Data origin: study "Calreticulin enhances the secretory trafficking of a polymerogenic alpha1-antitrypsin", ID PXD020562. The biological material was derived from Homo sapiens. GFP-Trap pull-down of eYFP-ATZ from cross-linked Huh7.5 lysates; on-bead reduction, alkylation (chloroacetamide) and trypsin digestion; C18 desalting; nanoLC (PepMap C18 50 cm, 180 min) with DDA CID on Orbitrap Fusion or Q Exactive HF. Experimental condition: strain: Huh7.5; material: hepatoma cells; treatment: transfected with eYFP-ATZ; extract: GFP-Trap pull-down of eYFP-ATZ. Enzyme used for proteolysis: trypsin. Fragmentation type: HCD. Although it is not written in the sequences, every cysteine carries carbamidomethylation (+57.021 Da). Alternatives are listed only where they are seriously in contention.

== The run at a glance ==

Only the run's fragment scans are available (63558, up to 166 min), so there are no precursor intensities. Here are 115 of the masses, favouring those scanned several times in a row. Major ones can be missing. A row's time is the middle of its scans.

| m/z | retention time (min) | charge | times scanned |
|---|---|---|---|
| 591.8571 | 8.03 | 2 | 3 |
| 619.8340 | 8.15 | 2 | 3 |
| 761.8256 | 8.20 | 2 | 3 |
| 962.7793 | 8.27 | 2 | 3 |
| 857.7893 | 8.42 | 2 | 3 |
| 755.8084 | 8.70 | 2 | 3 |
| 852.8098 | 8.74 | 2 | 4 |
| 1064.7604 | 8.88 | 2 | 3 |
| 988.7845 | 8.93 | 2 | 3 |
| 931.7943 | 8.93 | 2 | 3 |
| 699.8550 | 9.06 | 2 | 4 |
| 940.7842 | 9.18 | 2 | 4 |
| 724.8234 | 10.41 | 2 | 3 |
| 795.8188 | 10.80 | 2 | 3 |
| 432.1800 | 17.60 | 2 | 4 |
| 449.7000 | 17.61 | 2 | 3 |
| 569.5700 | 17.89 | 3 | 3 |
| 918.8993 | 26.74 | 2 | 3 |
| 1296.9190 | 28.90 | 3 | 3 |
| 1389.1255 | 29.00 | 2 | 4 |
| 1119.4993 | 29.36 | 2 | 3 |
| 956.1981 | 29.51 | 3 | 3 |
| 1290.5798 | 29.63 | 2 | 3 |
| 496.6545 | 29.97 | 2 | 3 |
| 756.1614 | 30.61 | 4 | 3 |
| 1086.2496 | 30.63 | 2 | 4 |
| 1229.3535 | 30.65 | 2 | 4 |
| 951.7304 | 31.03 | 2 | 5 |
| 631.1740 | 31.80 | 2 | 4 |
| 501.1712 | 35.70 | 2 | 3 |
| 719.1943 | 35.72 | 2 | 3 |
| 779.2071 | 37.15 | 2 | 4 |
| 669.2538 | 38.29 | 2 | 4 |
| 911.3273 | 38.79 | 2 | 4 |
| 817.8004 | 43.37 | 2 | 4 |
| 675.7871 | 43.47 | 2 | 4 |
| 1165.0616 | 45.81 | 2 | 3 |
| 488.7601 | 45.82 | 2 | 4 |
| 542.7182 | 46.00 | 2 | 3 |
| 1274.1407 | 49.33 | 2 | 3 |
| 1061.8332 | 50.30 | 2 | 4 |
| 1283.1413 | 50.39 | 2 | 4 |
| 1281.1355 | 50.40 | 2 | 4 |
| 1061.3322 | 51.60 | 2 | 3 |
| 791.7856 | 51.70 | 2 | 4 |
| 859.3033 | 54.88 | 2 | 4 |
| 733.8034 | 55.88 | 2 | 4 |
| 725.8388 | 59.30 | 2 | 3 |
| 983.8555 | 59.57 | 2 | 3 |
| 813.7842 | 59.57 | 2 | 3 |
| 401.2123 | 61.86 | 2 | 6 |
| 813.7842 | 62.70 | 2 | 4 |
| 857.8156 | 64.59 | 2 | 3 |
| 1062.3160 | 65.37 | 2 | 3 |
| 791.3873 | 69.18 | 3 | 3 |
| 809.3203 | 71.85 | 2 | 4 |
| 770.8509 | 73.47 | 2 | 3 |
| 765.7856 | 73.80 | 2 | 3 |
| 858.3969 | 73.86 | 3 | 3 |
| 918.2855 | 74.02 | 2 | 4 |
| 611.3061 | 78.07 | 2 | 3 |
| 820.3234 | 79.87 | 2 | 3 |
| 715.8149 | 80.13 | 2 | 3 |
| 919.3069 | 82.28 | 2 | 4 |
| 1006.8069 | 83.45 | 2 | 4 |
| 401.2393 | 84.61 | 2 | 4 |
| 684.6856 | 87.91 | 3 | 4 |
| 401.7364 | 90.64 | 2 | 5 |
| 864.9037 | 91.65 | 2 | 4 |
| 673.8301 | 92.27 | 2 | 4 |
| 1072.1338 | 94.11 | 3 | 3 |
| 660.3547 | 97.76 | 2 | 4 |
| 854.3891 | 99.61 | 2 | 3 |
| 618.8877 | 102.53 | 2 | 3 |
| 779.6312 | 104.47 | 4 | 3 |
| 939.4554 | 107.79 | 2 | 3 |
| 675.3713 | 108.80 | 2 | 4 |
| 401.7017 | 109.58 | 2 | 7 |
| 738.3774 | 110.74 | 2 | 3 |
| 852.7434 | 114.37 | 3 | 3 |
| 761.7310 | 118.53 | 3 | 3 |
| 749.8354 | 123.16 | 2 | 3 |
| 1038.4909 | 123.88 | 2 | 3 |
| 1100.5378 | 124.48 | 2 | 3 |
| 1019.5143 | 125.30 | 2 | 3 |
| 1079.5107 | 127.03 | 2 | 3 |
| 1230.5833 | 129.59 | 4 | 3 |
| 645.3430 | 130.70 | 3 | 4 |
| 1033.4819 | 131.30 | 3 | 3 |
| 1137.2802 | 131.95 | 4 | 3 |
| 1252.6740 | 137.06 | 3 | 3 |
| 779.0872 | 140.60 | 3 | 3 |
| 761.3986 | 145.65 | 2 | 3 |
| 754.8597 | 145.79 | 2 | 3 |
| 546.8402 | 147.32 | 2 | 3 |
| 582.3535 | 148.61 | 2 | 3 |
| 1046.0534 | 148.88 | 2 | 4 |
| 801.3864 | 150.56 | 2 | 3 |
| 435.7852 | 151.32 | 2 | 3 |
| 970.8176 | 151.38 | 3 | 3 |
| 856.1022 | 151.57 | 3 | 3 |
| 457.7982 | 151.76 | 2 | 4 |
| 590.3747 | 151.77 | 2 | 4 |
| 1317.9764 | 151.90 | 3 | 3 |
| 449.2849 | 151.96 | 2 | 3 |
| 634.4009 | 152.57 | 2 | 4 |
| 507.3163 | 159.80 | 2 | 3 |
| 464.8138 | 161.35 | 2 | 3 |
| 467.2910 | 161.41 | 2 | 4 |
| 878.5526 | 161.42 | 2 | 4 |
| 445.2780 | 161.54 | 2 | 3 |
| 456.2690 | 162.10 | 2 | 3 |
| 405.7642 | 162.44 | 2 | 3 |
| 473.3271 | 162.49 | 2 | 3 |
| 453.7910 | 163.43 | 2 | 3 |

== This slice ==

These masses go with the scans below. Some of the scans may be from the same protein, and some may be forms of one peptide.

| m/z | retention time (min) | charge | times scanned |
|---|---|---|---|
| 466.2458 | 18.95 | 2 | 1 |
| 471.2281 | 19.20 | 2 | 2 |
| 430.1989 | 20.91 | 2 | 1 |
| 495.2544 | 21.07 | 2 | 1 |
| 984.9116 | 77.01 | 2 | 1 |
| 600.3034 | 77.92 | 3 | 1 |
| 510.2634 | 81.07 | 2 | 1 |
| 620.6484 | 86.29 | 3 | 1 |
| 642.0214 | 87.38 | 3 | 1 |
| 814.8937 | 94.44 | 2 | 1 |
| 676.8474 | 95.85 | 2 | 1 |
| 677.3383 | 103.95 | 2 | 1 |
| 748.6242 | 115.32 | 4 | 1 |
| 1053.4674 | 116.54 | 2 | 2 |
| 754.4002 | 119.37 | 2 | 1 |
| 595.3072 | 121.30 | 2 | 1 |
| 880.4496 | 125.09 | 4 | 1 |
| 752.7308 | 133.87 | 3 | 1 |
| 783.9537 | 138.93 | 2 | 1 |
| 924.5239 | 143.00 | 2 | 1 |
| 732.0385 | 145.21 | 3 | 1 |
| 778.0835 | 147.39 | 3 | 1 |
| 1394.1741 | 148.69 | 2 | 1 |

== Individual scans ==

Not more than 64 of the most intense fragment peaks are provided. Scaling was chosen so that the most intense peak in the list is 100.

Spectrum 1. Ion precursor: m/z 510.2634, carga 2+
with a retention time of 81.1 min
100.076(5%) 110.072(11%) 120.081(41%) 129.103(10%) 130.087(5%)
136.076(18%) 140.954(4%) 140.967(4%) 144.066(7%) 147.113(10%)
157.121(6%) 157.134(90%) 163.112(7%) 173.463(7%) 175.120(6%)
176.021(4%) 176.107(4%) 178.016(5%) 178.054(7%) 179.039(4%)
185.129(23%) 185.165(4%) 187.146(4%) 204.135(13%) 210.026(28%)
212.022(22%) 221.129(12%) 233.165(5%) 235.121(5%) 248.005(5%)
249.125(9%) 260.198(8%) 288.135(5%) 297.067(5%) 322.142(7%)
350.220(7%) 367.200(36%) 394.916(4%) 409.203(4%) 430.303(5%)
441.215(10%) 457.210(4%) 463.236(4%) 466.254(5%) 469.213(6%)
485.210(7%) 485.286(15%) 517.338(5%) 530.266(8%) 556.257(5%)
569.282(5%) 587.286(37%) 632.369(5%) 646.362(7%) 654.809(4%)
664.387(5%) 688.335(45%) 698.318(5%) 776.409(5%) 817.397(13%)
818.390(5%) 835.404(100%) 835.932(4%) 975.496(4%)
Fragment assignments:
  120.08 immonium F
  129.10 y(1)-18
  130.09 y(1)-17
  136.08 immonium Y
  147.11 y(1)
  157.13 a(2)
  185.13 b(2)
  204.14 y(2)
  221.13 int(FT-28)
  249.13 int(FT)
  322.14 int(TGY)
  367.20 y(3)
  409.20 y(7)-18^2
  469.21 int(FTGY)
  530.27 y(4)
  587.29 y(5)
  688.34 y(6)
  817.40 y(7)-18
  835.40 y(7)
Sequences that fit:
* AIFTGYYGK, near certain, 99%
Source protein: 2',3'-cyclic-nucleotide 3'-phosphodiesterase (CNP, P09543)
Likely co-fragmented peptide: VIHLSNLPHSGYSDSAVLK (4+, m/z 510.02): y(2) 260.20, b(3) 350.22, y(4) 430.30, y(5) 517.34, y(6) 632.37

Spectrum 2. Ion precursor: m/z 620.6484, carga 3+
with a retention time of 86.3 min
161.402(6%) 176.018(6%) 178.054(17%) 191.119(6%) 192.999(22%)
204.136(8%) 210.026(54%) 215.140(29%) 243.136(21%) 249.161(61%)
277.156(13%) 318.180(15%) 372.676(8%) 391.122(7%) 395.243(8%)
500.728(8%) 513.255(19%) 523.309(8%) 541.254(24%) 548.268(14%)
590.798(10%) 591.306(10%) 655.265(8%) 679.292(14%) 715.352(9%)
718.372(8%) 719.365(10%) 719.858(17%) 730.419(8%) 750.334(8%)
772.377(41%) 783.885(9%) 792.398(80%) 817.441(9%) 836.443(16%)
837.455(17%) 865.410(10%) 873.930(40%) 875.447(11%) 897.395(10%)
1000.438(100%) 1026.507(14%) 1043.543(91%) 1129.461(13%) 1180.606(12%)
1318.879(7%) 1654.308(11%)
Fragment assignments:
  204.14 y(2)
  215.14 int(LT)
  249.16 a(2)
  277.16 b(2)
  318.18 y(3)
  513.26 b(9)-18^2
  548.27 y(5)
  590.80 y(11)^2
  718.37 y(7)
  719.37 y(13)-18^2
  719.86 y(13)-17^2
  783.89 y(15)-17^2
  792.40 y(15)^2
  817.44 y(8)
  865.41 y(16)-17^2
  873.93 y(16)^2
  1026.51 y(10)-17
  1043.54 y(10)
  1180.61 y(11)
Sequences that fit:
* LYGAQFHPEVGLTENGK, near certain, 99%
Source protein: GMP synthase [glutamine-hydrolyzing] (GMPS, P49915)

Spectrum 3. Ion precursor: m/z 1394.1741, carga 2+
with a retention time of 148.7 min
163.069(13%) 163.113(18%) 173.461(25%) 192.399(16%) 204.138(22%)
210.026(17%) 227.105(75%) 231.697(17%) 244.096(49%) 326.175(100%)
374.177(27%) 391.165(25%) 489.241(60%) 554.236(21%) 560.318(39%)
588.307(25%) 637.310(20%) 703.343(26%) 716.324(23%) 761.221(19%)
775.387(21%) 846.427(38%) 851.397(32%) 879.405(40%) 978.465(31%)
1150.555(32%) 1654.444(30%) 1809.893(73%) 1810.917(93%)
Fragment assignments:
  204.14 y(2)
  244.10 b(2)
  326.18 int(PEV)
  374.18 int(FPE)
  391.17 b(3)
  489.24 int(PEVY)
  588.31 int(PEVYV)
  716.32 b(6)
  775.39 y(7)
  846.43 y(8)
  851.40 a(7)
  879.41 b(7)
  978.47 b(8)
  1150.56 y(20)^2
  1809.89 y(16)
Sequences that fit:
* DQFPEVYVPTVFENYIADIEVDGK, very likely, 90%
Source protein: Rho-related GTP-binding protein RhoC (RHOC, P08134)

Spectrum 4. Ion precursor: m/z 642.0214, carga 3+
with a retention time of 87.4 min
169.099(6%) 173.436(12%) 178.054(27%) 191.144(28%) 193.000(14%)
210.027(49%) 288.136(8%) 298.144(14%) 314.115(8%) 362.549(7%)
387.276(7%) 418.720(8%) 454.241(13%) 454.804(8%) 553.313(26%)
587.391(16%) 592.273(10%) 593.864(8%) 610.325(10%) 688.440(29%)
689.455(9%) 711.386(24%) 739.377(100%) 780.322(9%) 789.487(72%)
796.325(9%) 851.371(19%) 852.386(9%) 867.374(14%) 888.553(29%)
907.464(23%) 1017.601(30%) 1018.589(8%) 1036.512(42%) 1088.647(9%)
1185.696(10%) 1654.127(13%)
Fragment assignments:
  169.10 int(PA)
  298.14 int(EPA)
  387.28 y(3)
  418.72 b(8)^2
  454.24 b(4)
  553.31 b(5)
  587.39 y(5)
  610.33 b(6)
  688.44 y(6)
  711.39 a(7)
  739.38 b(7)
  789.49 y(7)
  888.55 y(8)
  907.46 b(9)
  1017.60 y(9)
  1036.51 b(10)
  1088.65 y(10)
  1185.70 y(11)
Sequences that fit:
* REPAVGEPAEVTTTVLVR, near certain, 99%
Source protein: Intercellular adhesion molecule 1 (ICAM1, P05362)

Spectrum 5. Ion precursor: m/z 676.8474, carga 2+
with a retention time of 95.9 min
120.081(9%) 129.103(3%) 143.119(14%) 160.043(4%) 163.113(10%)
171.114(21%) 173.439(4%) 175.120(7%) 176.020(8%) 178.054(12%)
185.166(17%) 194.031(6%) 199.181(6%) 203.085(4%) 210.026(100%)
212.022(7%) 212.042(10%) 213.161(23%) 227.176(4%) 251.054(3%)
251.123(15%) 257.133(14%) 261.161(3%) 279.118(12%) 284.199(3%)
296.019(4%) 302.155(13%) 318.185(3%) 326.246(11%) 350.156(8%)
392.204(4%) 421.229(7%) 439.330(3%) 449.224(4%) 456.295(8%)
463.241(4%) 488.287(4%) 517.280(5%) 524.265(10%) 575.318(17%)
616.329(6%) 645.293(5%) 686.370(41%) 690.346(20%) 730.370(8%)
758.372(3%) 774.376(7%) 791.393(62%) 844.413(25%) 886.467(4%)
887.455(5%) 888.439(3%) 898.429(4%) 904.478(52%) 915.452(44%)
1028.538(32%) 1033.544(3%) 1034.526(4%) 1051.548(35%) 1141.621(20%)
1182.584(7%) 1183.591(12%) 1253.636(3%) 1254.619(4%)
Fragment assignments:
  120.08 immonium F
  129.10 y(1)-18
  143.12 a(2)
  171.11 b(2)
  302.16 b(3)
  350.16 int(AMF)
  392.20 int(MFL)
  421.23 a(4)
  449.22 b(4)
  463.24 int(AMFL)
  488.29 y(4)
  575.32 y(5)
  690.35 y(6)
  791.39 y(7)
  886.47 y(8)-18
  887.46 y(8)-17
  904.48 y(8)
  1033.54 y(9)-18
  1034.53 y(9)-17
  1051.55 y(9)
  1182.58 y(10)
  1253.64 y(11)
Sequences that fit:
* VAMFLTDSNNIK, near certain, 99%
Source protein: Lysine--tRNA ligase (KARS1, Q15046)
Likely co-fragmented peptide: LVILANNCPALR (2+, m/z 677.39): y(1) 175.12, b(2) 213.16, b(3) 326.25, b(4) 439.33, y(4) 456.30, y(5) 616.33, y(6) 730.37, y(7) 844.41, y(8) 915.45, y(9) 1028.54, y(10) 1141.62

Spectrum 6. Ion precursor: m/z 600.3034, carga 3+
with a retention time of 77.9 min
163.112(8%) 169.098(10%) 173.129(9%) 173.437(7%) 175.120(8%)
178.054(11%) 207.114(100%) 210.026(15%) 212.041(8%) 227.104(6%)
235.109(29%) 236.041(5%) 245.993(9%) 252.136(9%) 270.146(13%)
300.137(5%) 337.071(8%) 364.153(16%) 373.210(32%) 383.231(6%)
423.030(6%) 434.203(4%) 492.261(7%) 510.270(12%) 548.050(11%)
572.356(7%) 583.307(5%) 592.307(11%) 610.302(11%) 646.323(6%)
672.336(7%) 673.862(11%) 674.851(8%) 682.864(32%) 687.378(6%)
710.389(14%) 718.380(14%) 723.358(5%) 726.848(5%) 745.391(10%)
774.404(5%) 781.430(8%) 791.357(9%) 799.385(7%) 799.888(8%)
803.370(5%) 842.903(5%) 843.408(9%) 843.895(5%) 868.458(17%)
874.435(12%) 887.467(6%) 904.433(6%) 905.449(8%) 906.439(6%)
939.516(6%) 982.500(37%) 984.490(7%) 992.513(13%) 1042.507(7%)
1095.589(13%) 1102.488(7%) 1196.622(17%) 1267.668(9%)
Fragment assignments:
  169.10 int(AP)
  207.11 a(2)
  227.10 int(PE)
  235.11 b(2)
  252.14 int(PAT-18)
  270.15 int(PAT)
  364.15 b(3)
  373.21 y(3)
  383.23 int(PATI)
  492.26 y(4)-18
  510.27 y(4)
  673.86 y(13)-18^2
  682.86 y(13)^2
  710.39 y(6)
  718.38 y(14)^2
  774.40 y(15)-17^2
  781.43 y(7)
  868.46 y(8)
  982.50 y(9)
  1095.59 y(10)
  1196.62 y(11)
  1267.67 y(12)
Sequences that fit:
* SFEAPATINSASLHPEK, near certain, 99%
Source protein: Serine-threonine kinase receptor-associated protein (STRAP, Q9Y3F4)

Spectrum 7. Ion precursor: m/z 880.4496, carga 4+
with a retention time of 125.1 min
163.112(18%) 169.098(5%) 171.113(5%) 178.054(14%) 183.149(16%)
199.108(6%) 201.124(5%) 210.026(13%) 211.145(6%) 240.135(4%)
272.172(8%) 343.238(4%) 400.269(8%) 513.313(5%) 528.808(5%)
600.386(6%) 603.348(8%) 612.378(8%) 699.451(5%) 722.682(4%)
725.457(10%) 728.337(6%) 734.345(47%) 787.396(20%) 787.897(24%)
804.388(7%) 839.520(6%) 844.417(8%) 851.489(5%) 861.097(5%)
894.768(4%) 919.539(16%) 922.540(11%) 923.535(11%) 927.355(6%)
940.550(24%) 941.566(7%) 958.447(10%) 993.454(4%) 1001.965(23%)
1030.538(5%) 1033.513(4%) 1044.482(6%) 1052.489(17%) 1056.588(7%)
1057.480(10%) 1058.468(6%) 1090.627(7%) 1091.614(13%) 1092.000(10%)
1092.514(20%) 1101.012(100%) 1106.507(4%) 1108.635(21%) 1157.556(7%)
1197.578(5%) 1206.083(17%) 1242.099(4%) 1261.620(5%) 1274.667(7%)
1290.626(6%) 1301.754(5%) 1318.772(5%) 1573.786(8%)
Fragment assignments: nothing assigned
Sequences that fit: no confident match

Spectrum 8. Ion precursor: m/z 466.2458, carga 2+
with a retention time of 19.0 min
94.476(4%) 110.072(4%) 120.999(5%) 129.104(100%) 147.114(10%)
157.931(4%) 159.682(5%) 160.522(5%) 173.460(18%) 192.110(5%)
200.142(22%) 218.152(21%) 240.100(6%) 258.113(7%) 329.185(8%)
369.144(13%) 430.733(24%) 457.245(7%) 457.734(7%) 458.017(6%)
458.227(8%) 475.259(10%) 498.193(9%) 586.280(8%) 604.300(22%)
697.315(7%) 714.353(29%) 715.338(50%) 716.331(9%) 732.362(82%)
Fragment assignments:
  129.10 y(1)-18
  147.11 y(1)
  200.14 b(2)
  218.15 y(2)
  240.10 int(QE-18)
  258.11 int(QE)
  329.19 y(3)-18
  430.73 y(7)^2
  457.25 b(4)
  457.73 parent-17^2
  458.23 y(4)-17
  475.26 y(4)
  604.30 y(5)
  714.35 b(6)
  715.34 y(6)-17
  732.36 y(6)
Sequences that fit:
* AKQEQEAK, near certain, 99%
Source protein: Lupus La protein (SSB, P05455)

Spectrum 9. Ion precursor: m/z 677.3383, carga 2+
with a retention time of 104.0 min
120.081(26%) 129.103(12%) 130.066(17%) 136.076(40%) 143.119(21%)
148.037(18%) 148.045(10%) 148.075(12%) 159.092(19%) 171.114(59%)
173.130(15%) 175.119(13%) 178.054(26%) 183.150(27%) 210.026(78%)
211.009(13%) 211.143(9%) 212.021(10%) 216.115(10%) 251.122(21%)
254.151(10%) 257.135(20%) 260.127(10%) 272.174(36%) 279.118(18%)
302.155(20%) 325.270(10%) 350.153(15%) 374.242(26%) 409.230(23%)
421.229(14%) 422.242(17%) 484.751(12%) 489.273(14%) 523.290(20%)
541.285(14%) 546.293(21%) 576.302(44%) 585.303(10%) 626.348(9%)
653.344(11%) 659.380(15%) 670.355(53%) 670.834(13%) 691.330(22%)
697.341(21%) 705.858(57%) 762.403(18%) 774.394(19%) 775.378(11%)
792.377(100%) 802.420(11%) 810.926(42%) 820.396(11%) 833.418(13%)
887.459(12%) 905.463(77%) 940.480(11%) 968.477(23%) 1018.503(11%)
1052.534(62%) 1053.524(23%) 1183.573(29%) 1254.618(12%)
Compared with scan 5, this peptide measures about 0.98 Da heavier. Shared peaks include that scan's b(2) and b(3). Moved by the same mass: that scan's y(4) to 489.27, y(5) to 576.30, y(6) to 691.33, y(7) to 792.38, y(8) to 905.46.
Fragment assignments:
  120.08 immonium F
  129.10 y(1)-18
  143.12 a(2)
  171.11 b(2)
  302.16 b(3)
  350.15 int(AMF)
  374.24 y(3)
  489.27 y(4)
  576.30 y(5)
  691.33 y(6)
  792.38 y(7)
  887.46 y(8)-18
  905.46 y(8)
  1052.53 y(9)
  1183.57 y(10)
  1254.62 y(11)
Sequences that fit:
* VAMFLTDSN(deam)NIK, near certain, 98%
Source protein: Lysine--tRNA ligase (KARS1, Q15046)

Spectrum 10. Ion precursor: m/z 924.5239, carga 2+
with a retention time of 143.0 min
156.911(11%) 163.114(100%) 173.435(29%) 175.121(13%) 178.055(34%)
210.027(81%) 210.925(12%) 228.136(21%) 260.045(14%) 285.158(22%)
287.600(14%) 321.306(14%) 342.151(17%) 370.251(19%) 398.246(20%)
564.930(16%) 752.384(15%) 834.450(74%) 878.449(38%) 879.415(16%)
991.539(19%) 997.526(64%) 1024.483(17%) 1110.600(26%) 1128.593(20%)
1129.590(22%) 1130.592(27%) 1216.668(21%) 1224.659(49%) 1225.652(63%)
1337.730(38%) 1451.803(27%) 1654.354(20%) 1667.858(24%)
Fragment assignments:
  175.12 y(1)
  285.16 b(3)
  370.25 a(4)
  398.25 b(4)
  834.45 y(8)
  997.53 y(9)
  1110.60 y(10)
  1224.66 y(11)
  1225.65 y(11)+i
  1337.73 y(12)
Sequences that fit:
* VANILINLYGMTAVLSR, near certain, 99%
Source protein: Complex I assembly factor ACAD9, mitochondrial (ACAD9, Q9H845)

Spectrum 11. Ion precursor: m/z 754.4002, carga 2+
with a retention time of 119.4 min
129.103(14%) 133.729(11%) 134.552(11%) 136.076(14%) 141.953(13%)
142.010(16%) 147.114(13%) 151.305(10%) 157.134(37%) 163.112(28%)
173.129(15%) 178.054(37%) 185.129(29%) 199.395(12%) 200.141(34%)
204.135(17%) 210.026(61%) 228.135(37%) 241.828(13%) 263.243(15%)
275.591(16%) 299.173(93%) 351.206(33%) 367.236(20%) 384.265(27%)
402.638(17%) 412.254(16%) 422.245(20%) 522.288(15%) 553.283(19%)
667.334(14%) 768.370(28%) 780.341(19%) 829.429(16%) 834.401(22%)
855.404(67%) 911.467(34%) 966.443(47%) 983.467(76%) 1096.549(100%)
Fragment assignments:
  129.10 y(1)-18
  147.11 y(1)
  157.13 a(2)
  185.13 b(2)
  200.14 int(LN-28)
  204.14 y(2)
  228.14 int(LN)
  299.17 b(3)
  351.21 y(3)
  384.27 a(4)
  412.25 b(4)
  422.25 y(4)
  553.28 y(5)
  667.33 y(6)
  768.37 y(7)
  855.40 y(8)
  966.44 y(9)-17
  983.47 y(9)
  1096.55 y(10)
Sequences that fit:
* ALNILQSTNMAFGK, near certain, 99%
Source protein: Replication factor C subunit 5 (RFC5, P40937)

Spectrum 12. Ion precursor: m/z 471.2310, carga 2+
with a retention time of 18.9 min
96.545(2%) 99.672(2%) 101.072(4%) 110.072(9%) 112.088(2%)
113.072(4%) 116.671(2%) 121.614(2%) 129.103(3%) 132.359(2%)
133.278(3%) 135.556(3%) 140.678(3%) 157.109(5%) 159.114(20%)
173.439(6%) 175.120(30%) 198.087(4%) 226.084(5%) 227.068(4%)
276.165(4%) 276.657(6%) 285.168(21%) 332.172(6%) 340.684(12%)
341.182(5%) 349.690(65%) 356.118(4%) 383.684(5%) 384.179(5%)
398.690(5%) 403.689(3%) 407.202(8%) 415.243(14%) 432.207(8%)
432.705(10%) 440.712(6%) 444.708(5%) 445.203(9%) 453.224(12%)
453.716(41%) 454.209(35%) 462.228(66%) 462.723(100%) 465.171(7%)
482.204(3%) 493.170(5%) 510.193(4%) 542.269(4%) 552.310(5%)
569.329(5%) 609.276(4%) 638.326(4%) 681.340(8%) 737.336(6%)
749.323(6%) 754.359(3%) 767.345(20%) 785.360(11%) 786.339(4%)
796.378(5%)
Fragment assignments: nothing assigned
Sequences that fit: no reliable match

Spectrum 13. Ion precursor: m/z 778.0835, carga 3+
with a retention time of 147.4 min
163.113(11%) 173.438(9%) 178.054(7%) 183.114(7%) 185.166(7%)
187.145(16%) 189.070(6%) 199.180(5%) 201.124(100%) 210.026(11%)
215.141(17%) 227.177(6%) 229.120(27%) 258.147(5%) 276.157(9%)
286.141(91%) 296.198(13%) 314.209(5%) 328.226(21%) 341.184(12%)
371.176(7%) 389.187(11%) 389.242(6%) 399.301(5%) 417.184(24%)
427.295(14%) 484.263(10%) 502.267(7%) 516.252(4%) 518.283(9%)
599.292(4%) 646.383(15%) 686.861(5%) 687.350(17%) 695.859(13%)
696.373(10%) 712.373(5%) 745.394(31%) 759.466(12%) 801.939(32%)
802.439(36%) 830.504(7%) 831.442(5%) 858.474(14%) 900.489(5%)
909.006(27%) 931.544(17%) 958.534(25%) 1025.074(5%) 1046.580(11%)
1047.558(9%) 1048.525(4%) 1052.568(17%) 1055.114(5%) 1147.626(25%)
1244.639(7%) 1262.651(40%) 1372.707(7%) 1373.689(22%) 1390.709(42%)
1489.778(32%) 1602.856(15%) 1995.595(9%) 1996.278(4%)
Fragment assignments:
  187.15 int(TI-28)
  189.07 int(GM)
  199.18 int(IL-28)
  201.12 a(2)
  215.14 int(TI)
  227.18 int(IL)
  229.12 b(2)
  258.15 a(3)
  276.16 y(2)
  286.14 b(3)
  296.20 int(VTI-18)
  314.21 int(VTI)
  328.23 int(TIL)
  389.19 a(4)
  389.24 y(3)
  417.18 b(4)
  427.30 int(VTIL)
  516.25 b(5)
  518.28 y(4)
  599.29 b(6)-18
  646.38 y(5)
  686.86 y(12)-18^2
  687.35 y(12)-17^2
  695.86 y(12)^2
  712.37 b(7)-18
  745.39 y(13)^2
  759.47 y(6)
  801.94 y(14)^2
  802.44 y(14)^2+i
  830.50 y(7)
  858.47 y(15)^2
  900.49 y(16)-17^2
  909.01 y(16)^2
  931.54 y(8)
  958.53 y(17)^2
  1046.58 y(9)
  1052.57 y(19)^2
  1147.63 y(10)
  1244.64 y(11)-18
  1262.65 y(11)
  1372.71 y(12)-18
  1373.69 y(12)-17
  1390.71 y(12)
  1489.78 y(13)
  1602.86 y(14)
Sequences that fit:
* DLGMVTILVQDTDTALKELEK, near certain, 99%
Source protein: Bifunctional epoxide hydrolase 2 (EPHX2, P34913)

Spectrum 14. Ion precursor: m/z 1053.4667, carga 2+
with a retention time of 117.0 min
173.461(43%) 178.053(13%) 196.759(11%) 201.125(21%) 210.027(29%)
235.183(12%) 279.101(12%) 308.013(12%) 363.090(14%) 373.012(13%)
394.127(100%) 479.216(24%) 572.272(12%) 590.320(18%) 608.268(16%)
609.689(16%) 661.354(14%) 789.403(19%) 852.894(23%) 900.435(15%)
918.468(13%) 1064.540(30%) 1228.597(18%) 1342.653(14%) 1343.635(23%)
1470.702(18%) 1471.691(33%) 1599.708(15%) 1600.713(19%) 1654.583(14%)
Fragment assignments:
  201.13 int(LS)
  279.10 b(2)
  394.13 b(3)
  590.32 y(5)
  661.35 y(6)
  789.40 y(7)
  900.44 y(8)-18
  918.47 y(8)
  1228.60 y(10)
  1342.65 y(11)
  1470.70 y(13)
  1599.71 y(14)
  1600.71 y(14)+i
Sequences that fit:
* YDDIEGANYFQ(deam)QANELSK, toss-up, 60%
* YDDIEGANYFQQ(deam)ANELSK, long shot, 20%
* YDDIEGAN(deam)YFQQANELSK, long shot, 15%
The fragments leave the site open.
Source protein: NADH-ubiquinone oxidoreductase 75 kDa subunit, mitochondrial (NDUFS1, P28331)

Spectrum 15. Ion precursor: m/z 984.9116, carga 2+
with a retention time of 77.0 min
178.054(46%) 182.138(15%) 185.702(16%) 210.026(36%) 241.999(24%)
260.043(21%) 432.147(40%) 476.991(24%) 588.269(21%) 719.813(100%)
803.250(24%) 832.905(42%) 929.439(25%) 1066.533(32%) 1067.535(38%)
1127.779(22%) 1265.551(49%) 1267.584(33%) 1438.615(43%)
Fragment assignments:
  432.15 b(3)
  719.81 y(14)^2
  929.44 y(10)
  1438.62 y(14)
Sequences that fit:
* (ac)-MEEVPHDCPGADSAQAGR, toss-up, 60%
Source protein: Cytosolic Fe-S cluster assembly factor NUBP1 (NUBP1, P53384), if the peptide is right

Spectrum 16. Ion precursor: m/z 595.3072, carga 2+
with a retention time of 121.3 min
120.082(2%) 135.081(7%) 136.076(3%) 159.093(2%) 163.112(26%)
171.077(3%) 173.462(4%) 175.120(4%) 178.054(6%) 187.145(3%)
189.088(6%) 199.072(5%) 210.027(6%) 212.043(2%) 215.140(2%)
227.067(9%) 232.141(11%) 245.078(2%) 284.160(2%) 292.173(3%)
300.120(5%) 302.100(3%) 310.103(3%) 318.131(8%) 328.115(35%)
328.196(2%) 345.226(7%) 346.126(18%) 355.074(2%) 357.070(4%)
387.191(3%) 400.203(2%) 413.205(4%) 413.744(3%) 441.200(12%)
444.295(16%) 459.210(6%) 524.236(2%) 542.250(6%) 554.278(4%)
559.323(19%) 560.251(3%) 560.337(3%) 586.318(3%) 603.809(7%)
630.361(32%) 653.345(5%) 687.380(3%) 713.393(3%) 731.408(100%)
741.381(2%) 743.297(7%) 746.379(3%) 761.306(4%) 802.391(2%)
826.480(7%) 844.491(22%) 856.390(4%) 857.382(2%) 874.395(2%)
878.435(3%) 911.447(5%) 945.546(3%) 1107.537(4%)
Fragment assignments:
  175.12 y(1)
  187.15 int(TL-28)
  215.14 int(TL)
  227.07 b(2)-18
  232.14 y(2)
  245.08 b(2)
  318.13 a(3)
  328.12 b(3)-18
  328.20 y(3)-17
  345.23 y(3)
  346.13 b(3)
  387.19 int(TADV)
  413.74 y(8)-18^2
  441.20 b(4)-18
  444.30 y(4)
  459.21 b(4)
  542.25 b(5)-18
  559.32 y(5)
  630.36 y(6)
  713.39 y(7)-18
  731.41 y(7)
  826.48 y(8)-18
  844.49 y(8)
  945.55 y(9)
Sequences that fit:
* (ac)-SDTLTADVIGR, near certain, 99%
Source protein: Tubulin-specific chaperone E (TBCE, Q15813)

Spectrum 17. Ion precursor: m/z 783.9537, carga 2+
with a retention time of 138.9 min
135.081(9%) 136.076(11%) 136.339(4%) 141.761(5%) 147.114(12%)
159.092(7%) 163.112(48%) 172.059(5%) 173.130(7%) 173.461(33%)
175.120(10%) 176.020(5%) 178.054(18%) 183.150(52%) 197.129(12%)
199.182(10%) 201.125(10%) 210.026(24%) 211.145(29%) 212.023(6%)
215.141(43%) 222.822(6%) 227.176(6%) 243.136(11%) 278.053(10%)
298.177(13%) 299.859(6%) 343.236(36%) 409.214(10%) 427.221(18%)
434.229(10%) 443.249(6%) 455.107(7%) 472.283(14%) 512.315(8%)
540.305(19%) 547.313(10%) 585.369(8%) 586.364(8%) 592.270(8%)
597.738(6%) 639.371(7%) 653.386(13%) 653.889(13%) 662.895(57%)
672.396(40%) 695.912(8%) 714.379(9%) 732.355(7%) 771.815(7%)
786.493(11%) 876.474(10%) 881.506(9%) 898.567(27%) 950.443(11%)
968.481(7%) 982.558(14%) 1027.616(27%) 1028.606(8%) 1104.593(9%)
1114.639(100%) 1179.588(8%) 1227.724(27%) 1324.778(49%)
Fragment assignments:
  147.11 y(1)
  173.13 int(LS-28)
  183.15 int(IP-28)
  197.13 int(PV)
  199.18 int(IL-28)
  201.13 int(LS)
  211.15 int(IP)
  215.14 a(2)
  227.18 int(IL)
  243.14 b(2)
  298.18 int(PLS)
  343.24 y(3)
  427.22 int(PLSE)
  472.28 y(4)
  512.32 a(5)
  540.31 b(5)
  585.37 y(5)
  653.89 y(12)-18^2
  662.90 y(12)^2
  672.40 y(6)
  898.57 y(8)
  982.56 b(9)
  1027.62 y(9)
  1114.64 y(10)
  1227.72 y(11)
  1324.78 y(12)
Sequences that fit:
* EIPLSEILSLEPVK, near certain, 99%
Source protein: Serine/threonine-protein kinase D1 (PRKD1, Q15139)

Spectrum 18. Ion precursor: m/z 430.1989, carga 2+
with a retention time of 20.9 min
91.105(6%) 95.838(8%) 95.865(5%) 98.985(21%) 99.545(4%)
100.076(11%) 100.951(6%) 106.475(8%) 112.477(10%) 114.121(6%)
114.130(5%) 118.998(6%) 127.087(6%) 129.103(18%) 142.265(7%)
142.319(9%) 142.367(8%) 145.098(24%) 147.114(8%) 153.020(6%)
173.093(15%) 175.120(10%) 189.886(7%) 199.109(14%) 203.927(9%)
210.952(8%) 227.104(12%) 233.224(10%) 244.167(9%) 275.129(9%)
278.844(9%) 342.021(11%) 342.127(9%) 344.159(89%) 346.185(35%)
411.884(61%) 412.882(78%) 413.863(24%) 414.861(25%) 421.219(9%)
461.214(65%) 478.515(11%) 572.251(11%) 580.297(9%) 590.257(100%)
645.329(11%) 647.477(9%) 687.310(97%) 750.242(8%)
Fragment assignments:
  145.10 a(2)
  173.09 b(2)
  175.12 y(1)
  199.11 int(TP)
  227.10 int(PE)
  344.16 y(6)^2
  346.19 y(3)
  461.21 y(4)
  572.25 y(5)-18
  590.26 y(5)
  687.31 y(6)
Sequences that fit:
* ATPEDNGR, near certain, 99%
Source protein: Intercellular adhesion molecule 1 (ICAM1, P05362)

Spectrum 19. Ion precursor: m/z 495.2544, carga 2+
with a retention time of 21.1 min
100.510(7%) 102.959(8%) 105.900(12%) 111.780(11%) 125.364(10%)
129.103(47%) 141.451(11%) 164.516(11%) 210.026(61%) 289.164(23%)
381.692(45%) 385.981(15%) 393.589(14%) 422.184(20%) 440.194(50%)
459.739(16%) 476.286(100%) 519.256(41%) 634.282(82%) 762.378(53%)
Fragment assignments:
  289.16 y(2)
  381.69 y(6)^2
  459.74 y(8)^2
  519.26 y(4)
  634.28 y(5)
  762.38 y(6)
Sequences that fit:
* AGVKDTENR, near certain, 99%
Source protein: Probable N-acetyltransferase 14 (NAT14, Q8WUY8)

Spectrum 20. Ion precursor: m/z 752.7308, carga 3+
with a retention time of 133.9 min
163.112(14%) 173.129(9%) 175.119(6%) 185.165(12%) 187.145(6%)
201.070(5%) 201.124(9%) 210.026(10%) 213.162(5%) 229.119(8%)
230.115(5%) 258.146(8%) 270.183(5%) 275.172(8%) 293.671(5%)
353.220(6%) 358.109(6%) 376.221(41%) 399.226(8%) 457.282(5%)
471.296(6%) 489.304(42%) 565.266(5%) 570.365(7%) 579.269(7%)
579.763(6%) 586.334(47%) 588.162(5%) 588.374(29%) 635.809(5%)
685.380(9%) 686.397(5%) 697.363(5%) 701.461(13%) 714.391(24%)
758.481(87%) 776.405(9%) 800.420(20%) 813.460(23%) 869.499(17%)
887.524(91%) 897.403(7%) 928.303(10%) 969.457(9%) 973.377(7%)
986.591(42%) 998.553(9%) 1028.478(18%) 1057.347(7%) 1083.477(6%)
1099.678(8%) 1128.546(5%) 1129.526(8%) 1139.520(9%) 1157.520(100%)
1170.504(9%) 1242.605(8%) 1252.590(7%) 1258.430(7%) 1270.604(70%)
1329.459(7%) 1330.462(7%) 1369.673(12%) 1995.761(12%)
Fragment assignments: nothing assigned
Sequences that fit: no peptide assigned

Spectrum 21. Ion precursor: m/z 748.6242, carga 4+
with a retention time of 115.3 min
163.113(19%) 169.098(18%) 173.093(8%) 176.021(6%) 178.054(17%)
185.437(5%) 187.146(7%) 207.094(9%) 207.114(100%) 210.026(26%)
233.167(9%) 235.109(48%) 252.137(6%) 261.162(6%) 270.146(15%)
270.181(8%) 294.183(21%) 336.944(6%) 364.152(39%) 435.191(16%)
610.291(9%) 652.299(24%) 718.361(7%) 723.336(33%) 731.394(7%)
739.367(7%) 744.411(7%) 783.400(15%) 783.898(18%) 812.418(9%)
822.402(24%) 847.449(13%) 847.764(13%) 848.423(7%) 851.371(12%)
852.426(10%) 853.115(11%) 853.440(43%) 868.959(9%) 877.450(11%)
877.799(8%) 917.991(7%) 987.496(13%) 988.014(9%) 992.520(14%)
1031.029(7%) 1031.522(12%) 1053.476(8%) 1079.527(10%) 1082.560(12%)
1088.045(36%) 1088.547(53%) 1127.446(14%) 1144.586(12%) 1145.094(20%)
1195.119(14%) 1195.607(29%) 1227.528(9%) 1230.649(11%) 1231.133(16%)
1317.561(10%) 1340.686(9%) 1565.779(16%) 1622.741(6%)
Compared with scan 6, this peptide measures about 1192.58 Da heavier. Shared peaks include scan 6's b(2) and b(3). Moved by the same mass: that scan's y(3) to 1565.78 (y(14) here).
Fragment assignments:
  169.10 int(AP)
  173.09 int(AT)
  207.11 a(2)
  233.17 int(FL-28)
  235.11 b(2)
  252.14 int(PAT-18)
  261.16 int(FL)
  270.15 int(PAT)
  294.18 y(2)
  364.15 b(3)
  435.19 b(4)
  652.30 y(6)
  723.34 y(7)
  783.40 y(14)^2
  783.90 y(14)^2+i
  822.40 y(8)
  853.12 y(24)^3
  987.50 y(18)^2
  1031.03 y(19)^2
  1031.52 y(19)^2+i
  1079.53 y(20)-17^2
  1082.56 y(10)
  1088.05 y(20)^2
  1088.55 y(20)^2+i
  1144.59 y(21)^2
  1145.09 y(21)^2+i
  1195.12 y(22)^2
  1230.65 y(23)^2
  1565.78 y(14)
Sequences that fit:
* SFEAPATINSASLHPEKEFLVAGGEDFK, near certain, 99%
Source protein: Serine-threonine kinase receptor-associated protein (STRAP, Q9Y3F4)

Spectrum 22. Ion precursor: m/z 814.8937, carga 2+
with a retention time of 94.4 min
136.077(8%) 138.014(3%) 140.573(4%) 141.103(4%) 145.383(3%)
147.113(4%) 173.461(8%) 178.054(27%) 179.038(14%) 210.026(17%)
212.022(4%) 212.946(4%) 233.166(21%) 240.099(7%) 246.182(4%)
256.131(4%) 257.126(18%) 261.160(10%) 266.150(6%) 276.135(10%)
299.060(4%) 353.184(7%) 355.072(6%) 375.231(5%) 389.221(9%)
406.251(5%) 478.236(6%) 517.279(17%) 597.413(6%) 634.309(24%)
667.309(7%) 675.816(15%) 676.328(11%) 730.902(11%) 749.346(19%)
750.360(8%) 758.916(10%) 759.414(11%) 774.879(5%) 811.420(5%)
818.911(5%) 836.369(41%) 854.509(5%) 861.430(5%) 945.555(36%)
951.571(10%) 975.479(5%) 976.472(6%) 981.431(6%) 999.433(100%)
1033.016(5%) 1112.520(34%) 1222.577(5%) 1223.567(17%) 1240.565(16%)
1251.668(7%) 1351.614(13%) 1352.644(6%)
Fragment assignments:
  136.08 immonium Y
  147.11 y(1)
  233.17 a(2)
  246.18 y(2)
  257.13 int(QQ)
  261.16 b(2)
  276.14 int(FQ)
  375.23 y(3)
  389.22 b(3)
  517.28 b(4)
  634.31 y(6)
  675.82 y(12)-18^2
  749.35 y(7)
  836.37 y(8)
  981.43 y(9)-18
  999.43 y(9)
  1112.52 y(10)
  1222.58 y(11)-18
  1223.57 y(11)-17
  1240.57 y(11)
  1351.61 y(12)-17
Sequences that fit:
* LFQQIYSDGSDEVK, near certain, 99%
Source protein: Protein SGT1 homolog (SUGT1, Q9Y2Z0)

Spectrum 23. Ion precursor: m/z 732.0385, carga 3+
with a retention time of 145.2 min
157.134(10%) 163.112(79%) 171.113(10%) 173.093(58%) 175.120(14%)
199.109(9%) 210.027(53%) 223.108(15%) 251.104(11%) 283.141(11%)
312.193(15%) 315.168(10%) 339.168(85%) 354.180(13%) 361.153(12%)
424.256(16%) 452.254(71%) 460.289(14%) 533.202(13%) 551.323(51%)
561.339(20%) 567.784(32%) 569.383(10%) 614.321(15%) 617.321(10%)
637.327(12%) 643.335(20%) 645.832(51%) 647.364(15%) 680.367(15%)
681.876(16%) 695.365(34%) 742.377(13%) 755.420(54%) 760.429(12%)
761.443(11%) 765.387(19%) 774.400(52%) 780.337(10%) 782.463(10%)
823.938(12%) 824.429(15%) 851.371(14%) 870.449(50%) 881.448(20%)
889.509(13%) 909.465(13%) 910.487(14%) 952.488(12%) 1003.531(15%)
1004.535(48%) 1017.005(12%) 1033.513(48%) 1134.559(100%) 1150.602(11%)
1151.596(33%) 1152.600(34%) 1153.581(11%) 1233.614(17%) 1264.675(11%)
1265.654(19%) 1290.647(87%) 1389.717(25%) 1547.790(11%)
Fragment assignments: nothing assigned
Sequences that fit: unassigned

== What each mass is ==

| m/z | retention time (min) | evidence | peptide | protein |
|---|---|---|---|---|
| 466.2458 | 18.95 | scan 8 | AKQEQEAK | SSB |
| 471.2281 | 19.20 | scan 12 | unlabelled | - |
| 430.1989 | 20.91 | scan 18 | ATPEDNGR | ICAM1 |
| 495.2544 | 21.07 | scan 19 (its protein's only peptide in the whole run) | AGVKDTENR | NAT14 (rests on one peptide) |
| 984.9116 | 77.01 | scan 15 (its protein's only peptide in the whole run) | (ac)-MEEVPHDCPGADSAQAGR (uncertain) | NUBP1, if the peptide is right (rests on one peptide) |
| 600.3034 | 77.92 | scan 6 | SFEAPATINSASLHPEK | STRAP |
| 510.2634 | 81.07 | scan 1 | AIFTGYYGK | CNP |
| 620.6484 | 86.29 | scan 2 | LYGAQFHPEVGLTENGK | GMPS |
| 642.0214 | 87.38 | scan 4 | REPAVGEPAEVTTTVLVR | ICAM1 |
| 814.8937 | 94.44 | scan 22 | LFQQIYSDGSDEVK | SUGT1 |
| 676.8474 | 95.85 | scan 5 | VAMFLTDSNNIK | KARS1 |
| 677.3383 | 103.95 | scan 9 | VAMFLTDSN(deam)NIK | KARS1 |
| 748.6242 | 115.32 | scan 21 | SFEAPATINSASLHPEKEFLVAGGEDFK | STRAP |
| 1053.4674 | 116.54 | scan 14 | YDDIEGANYFQ(deam)QANELSK (site uncertain) | NDUFS1 |
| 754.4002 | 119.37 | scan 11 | ALNILQSTNMAFGK | RFC5 |
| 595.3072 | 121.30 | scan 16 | (ac)-SDTLTADVIGR | TBCE |
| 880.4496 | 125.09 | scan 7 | unlabelled | - |
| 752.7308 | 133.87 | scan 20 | unlabelled | - |
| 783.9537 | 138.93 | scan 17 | EIPLSEILSLEPVK | PRKD1 |
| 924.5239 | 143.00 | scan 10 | VANILINLYGMTAVLSR | ACAD9 |
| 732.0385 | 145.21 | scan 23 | unlabelled | - |
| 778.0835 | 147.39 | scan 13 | DLGMVTILVQDTDTALKELEK | EPHX2 |
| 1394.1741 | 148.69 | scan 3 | DQFPEVYVPTVFENYIADIEVDGK | RHOC |

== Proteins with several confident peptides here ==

- Scans 4 and 18: 2 peptides of Intercellular adhesion molecule 1 (ICAM1, P05362). These scans cover residues 159-176 and 360-367 of its 532 residues.
- Scans 6 and 21: 2 peptides of Serine-threonine kinase receptor-associated protein (STRAP, Q9Y3F4). These scans cover residues 219-246 of its 350 residues.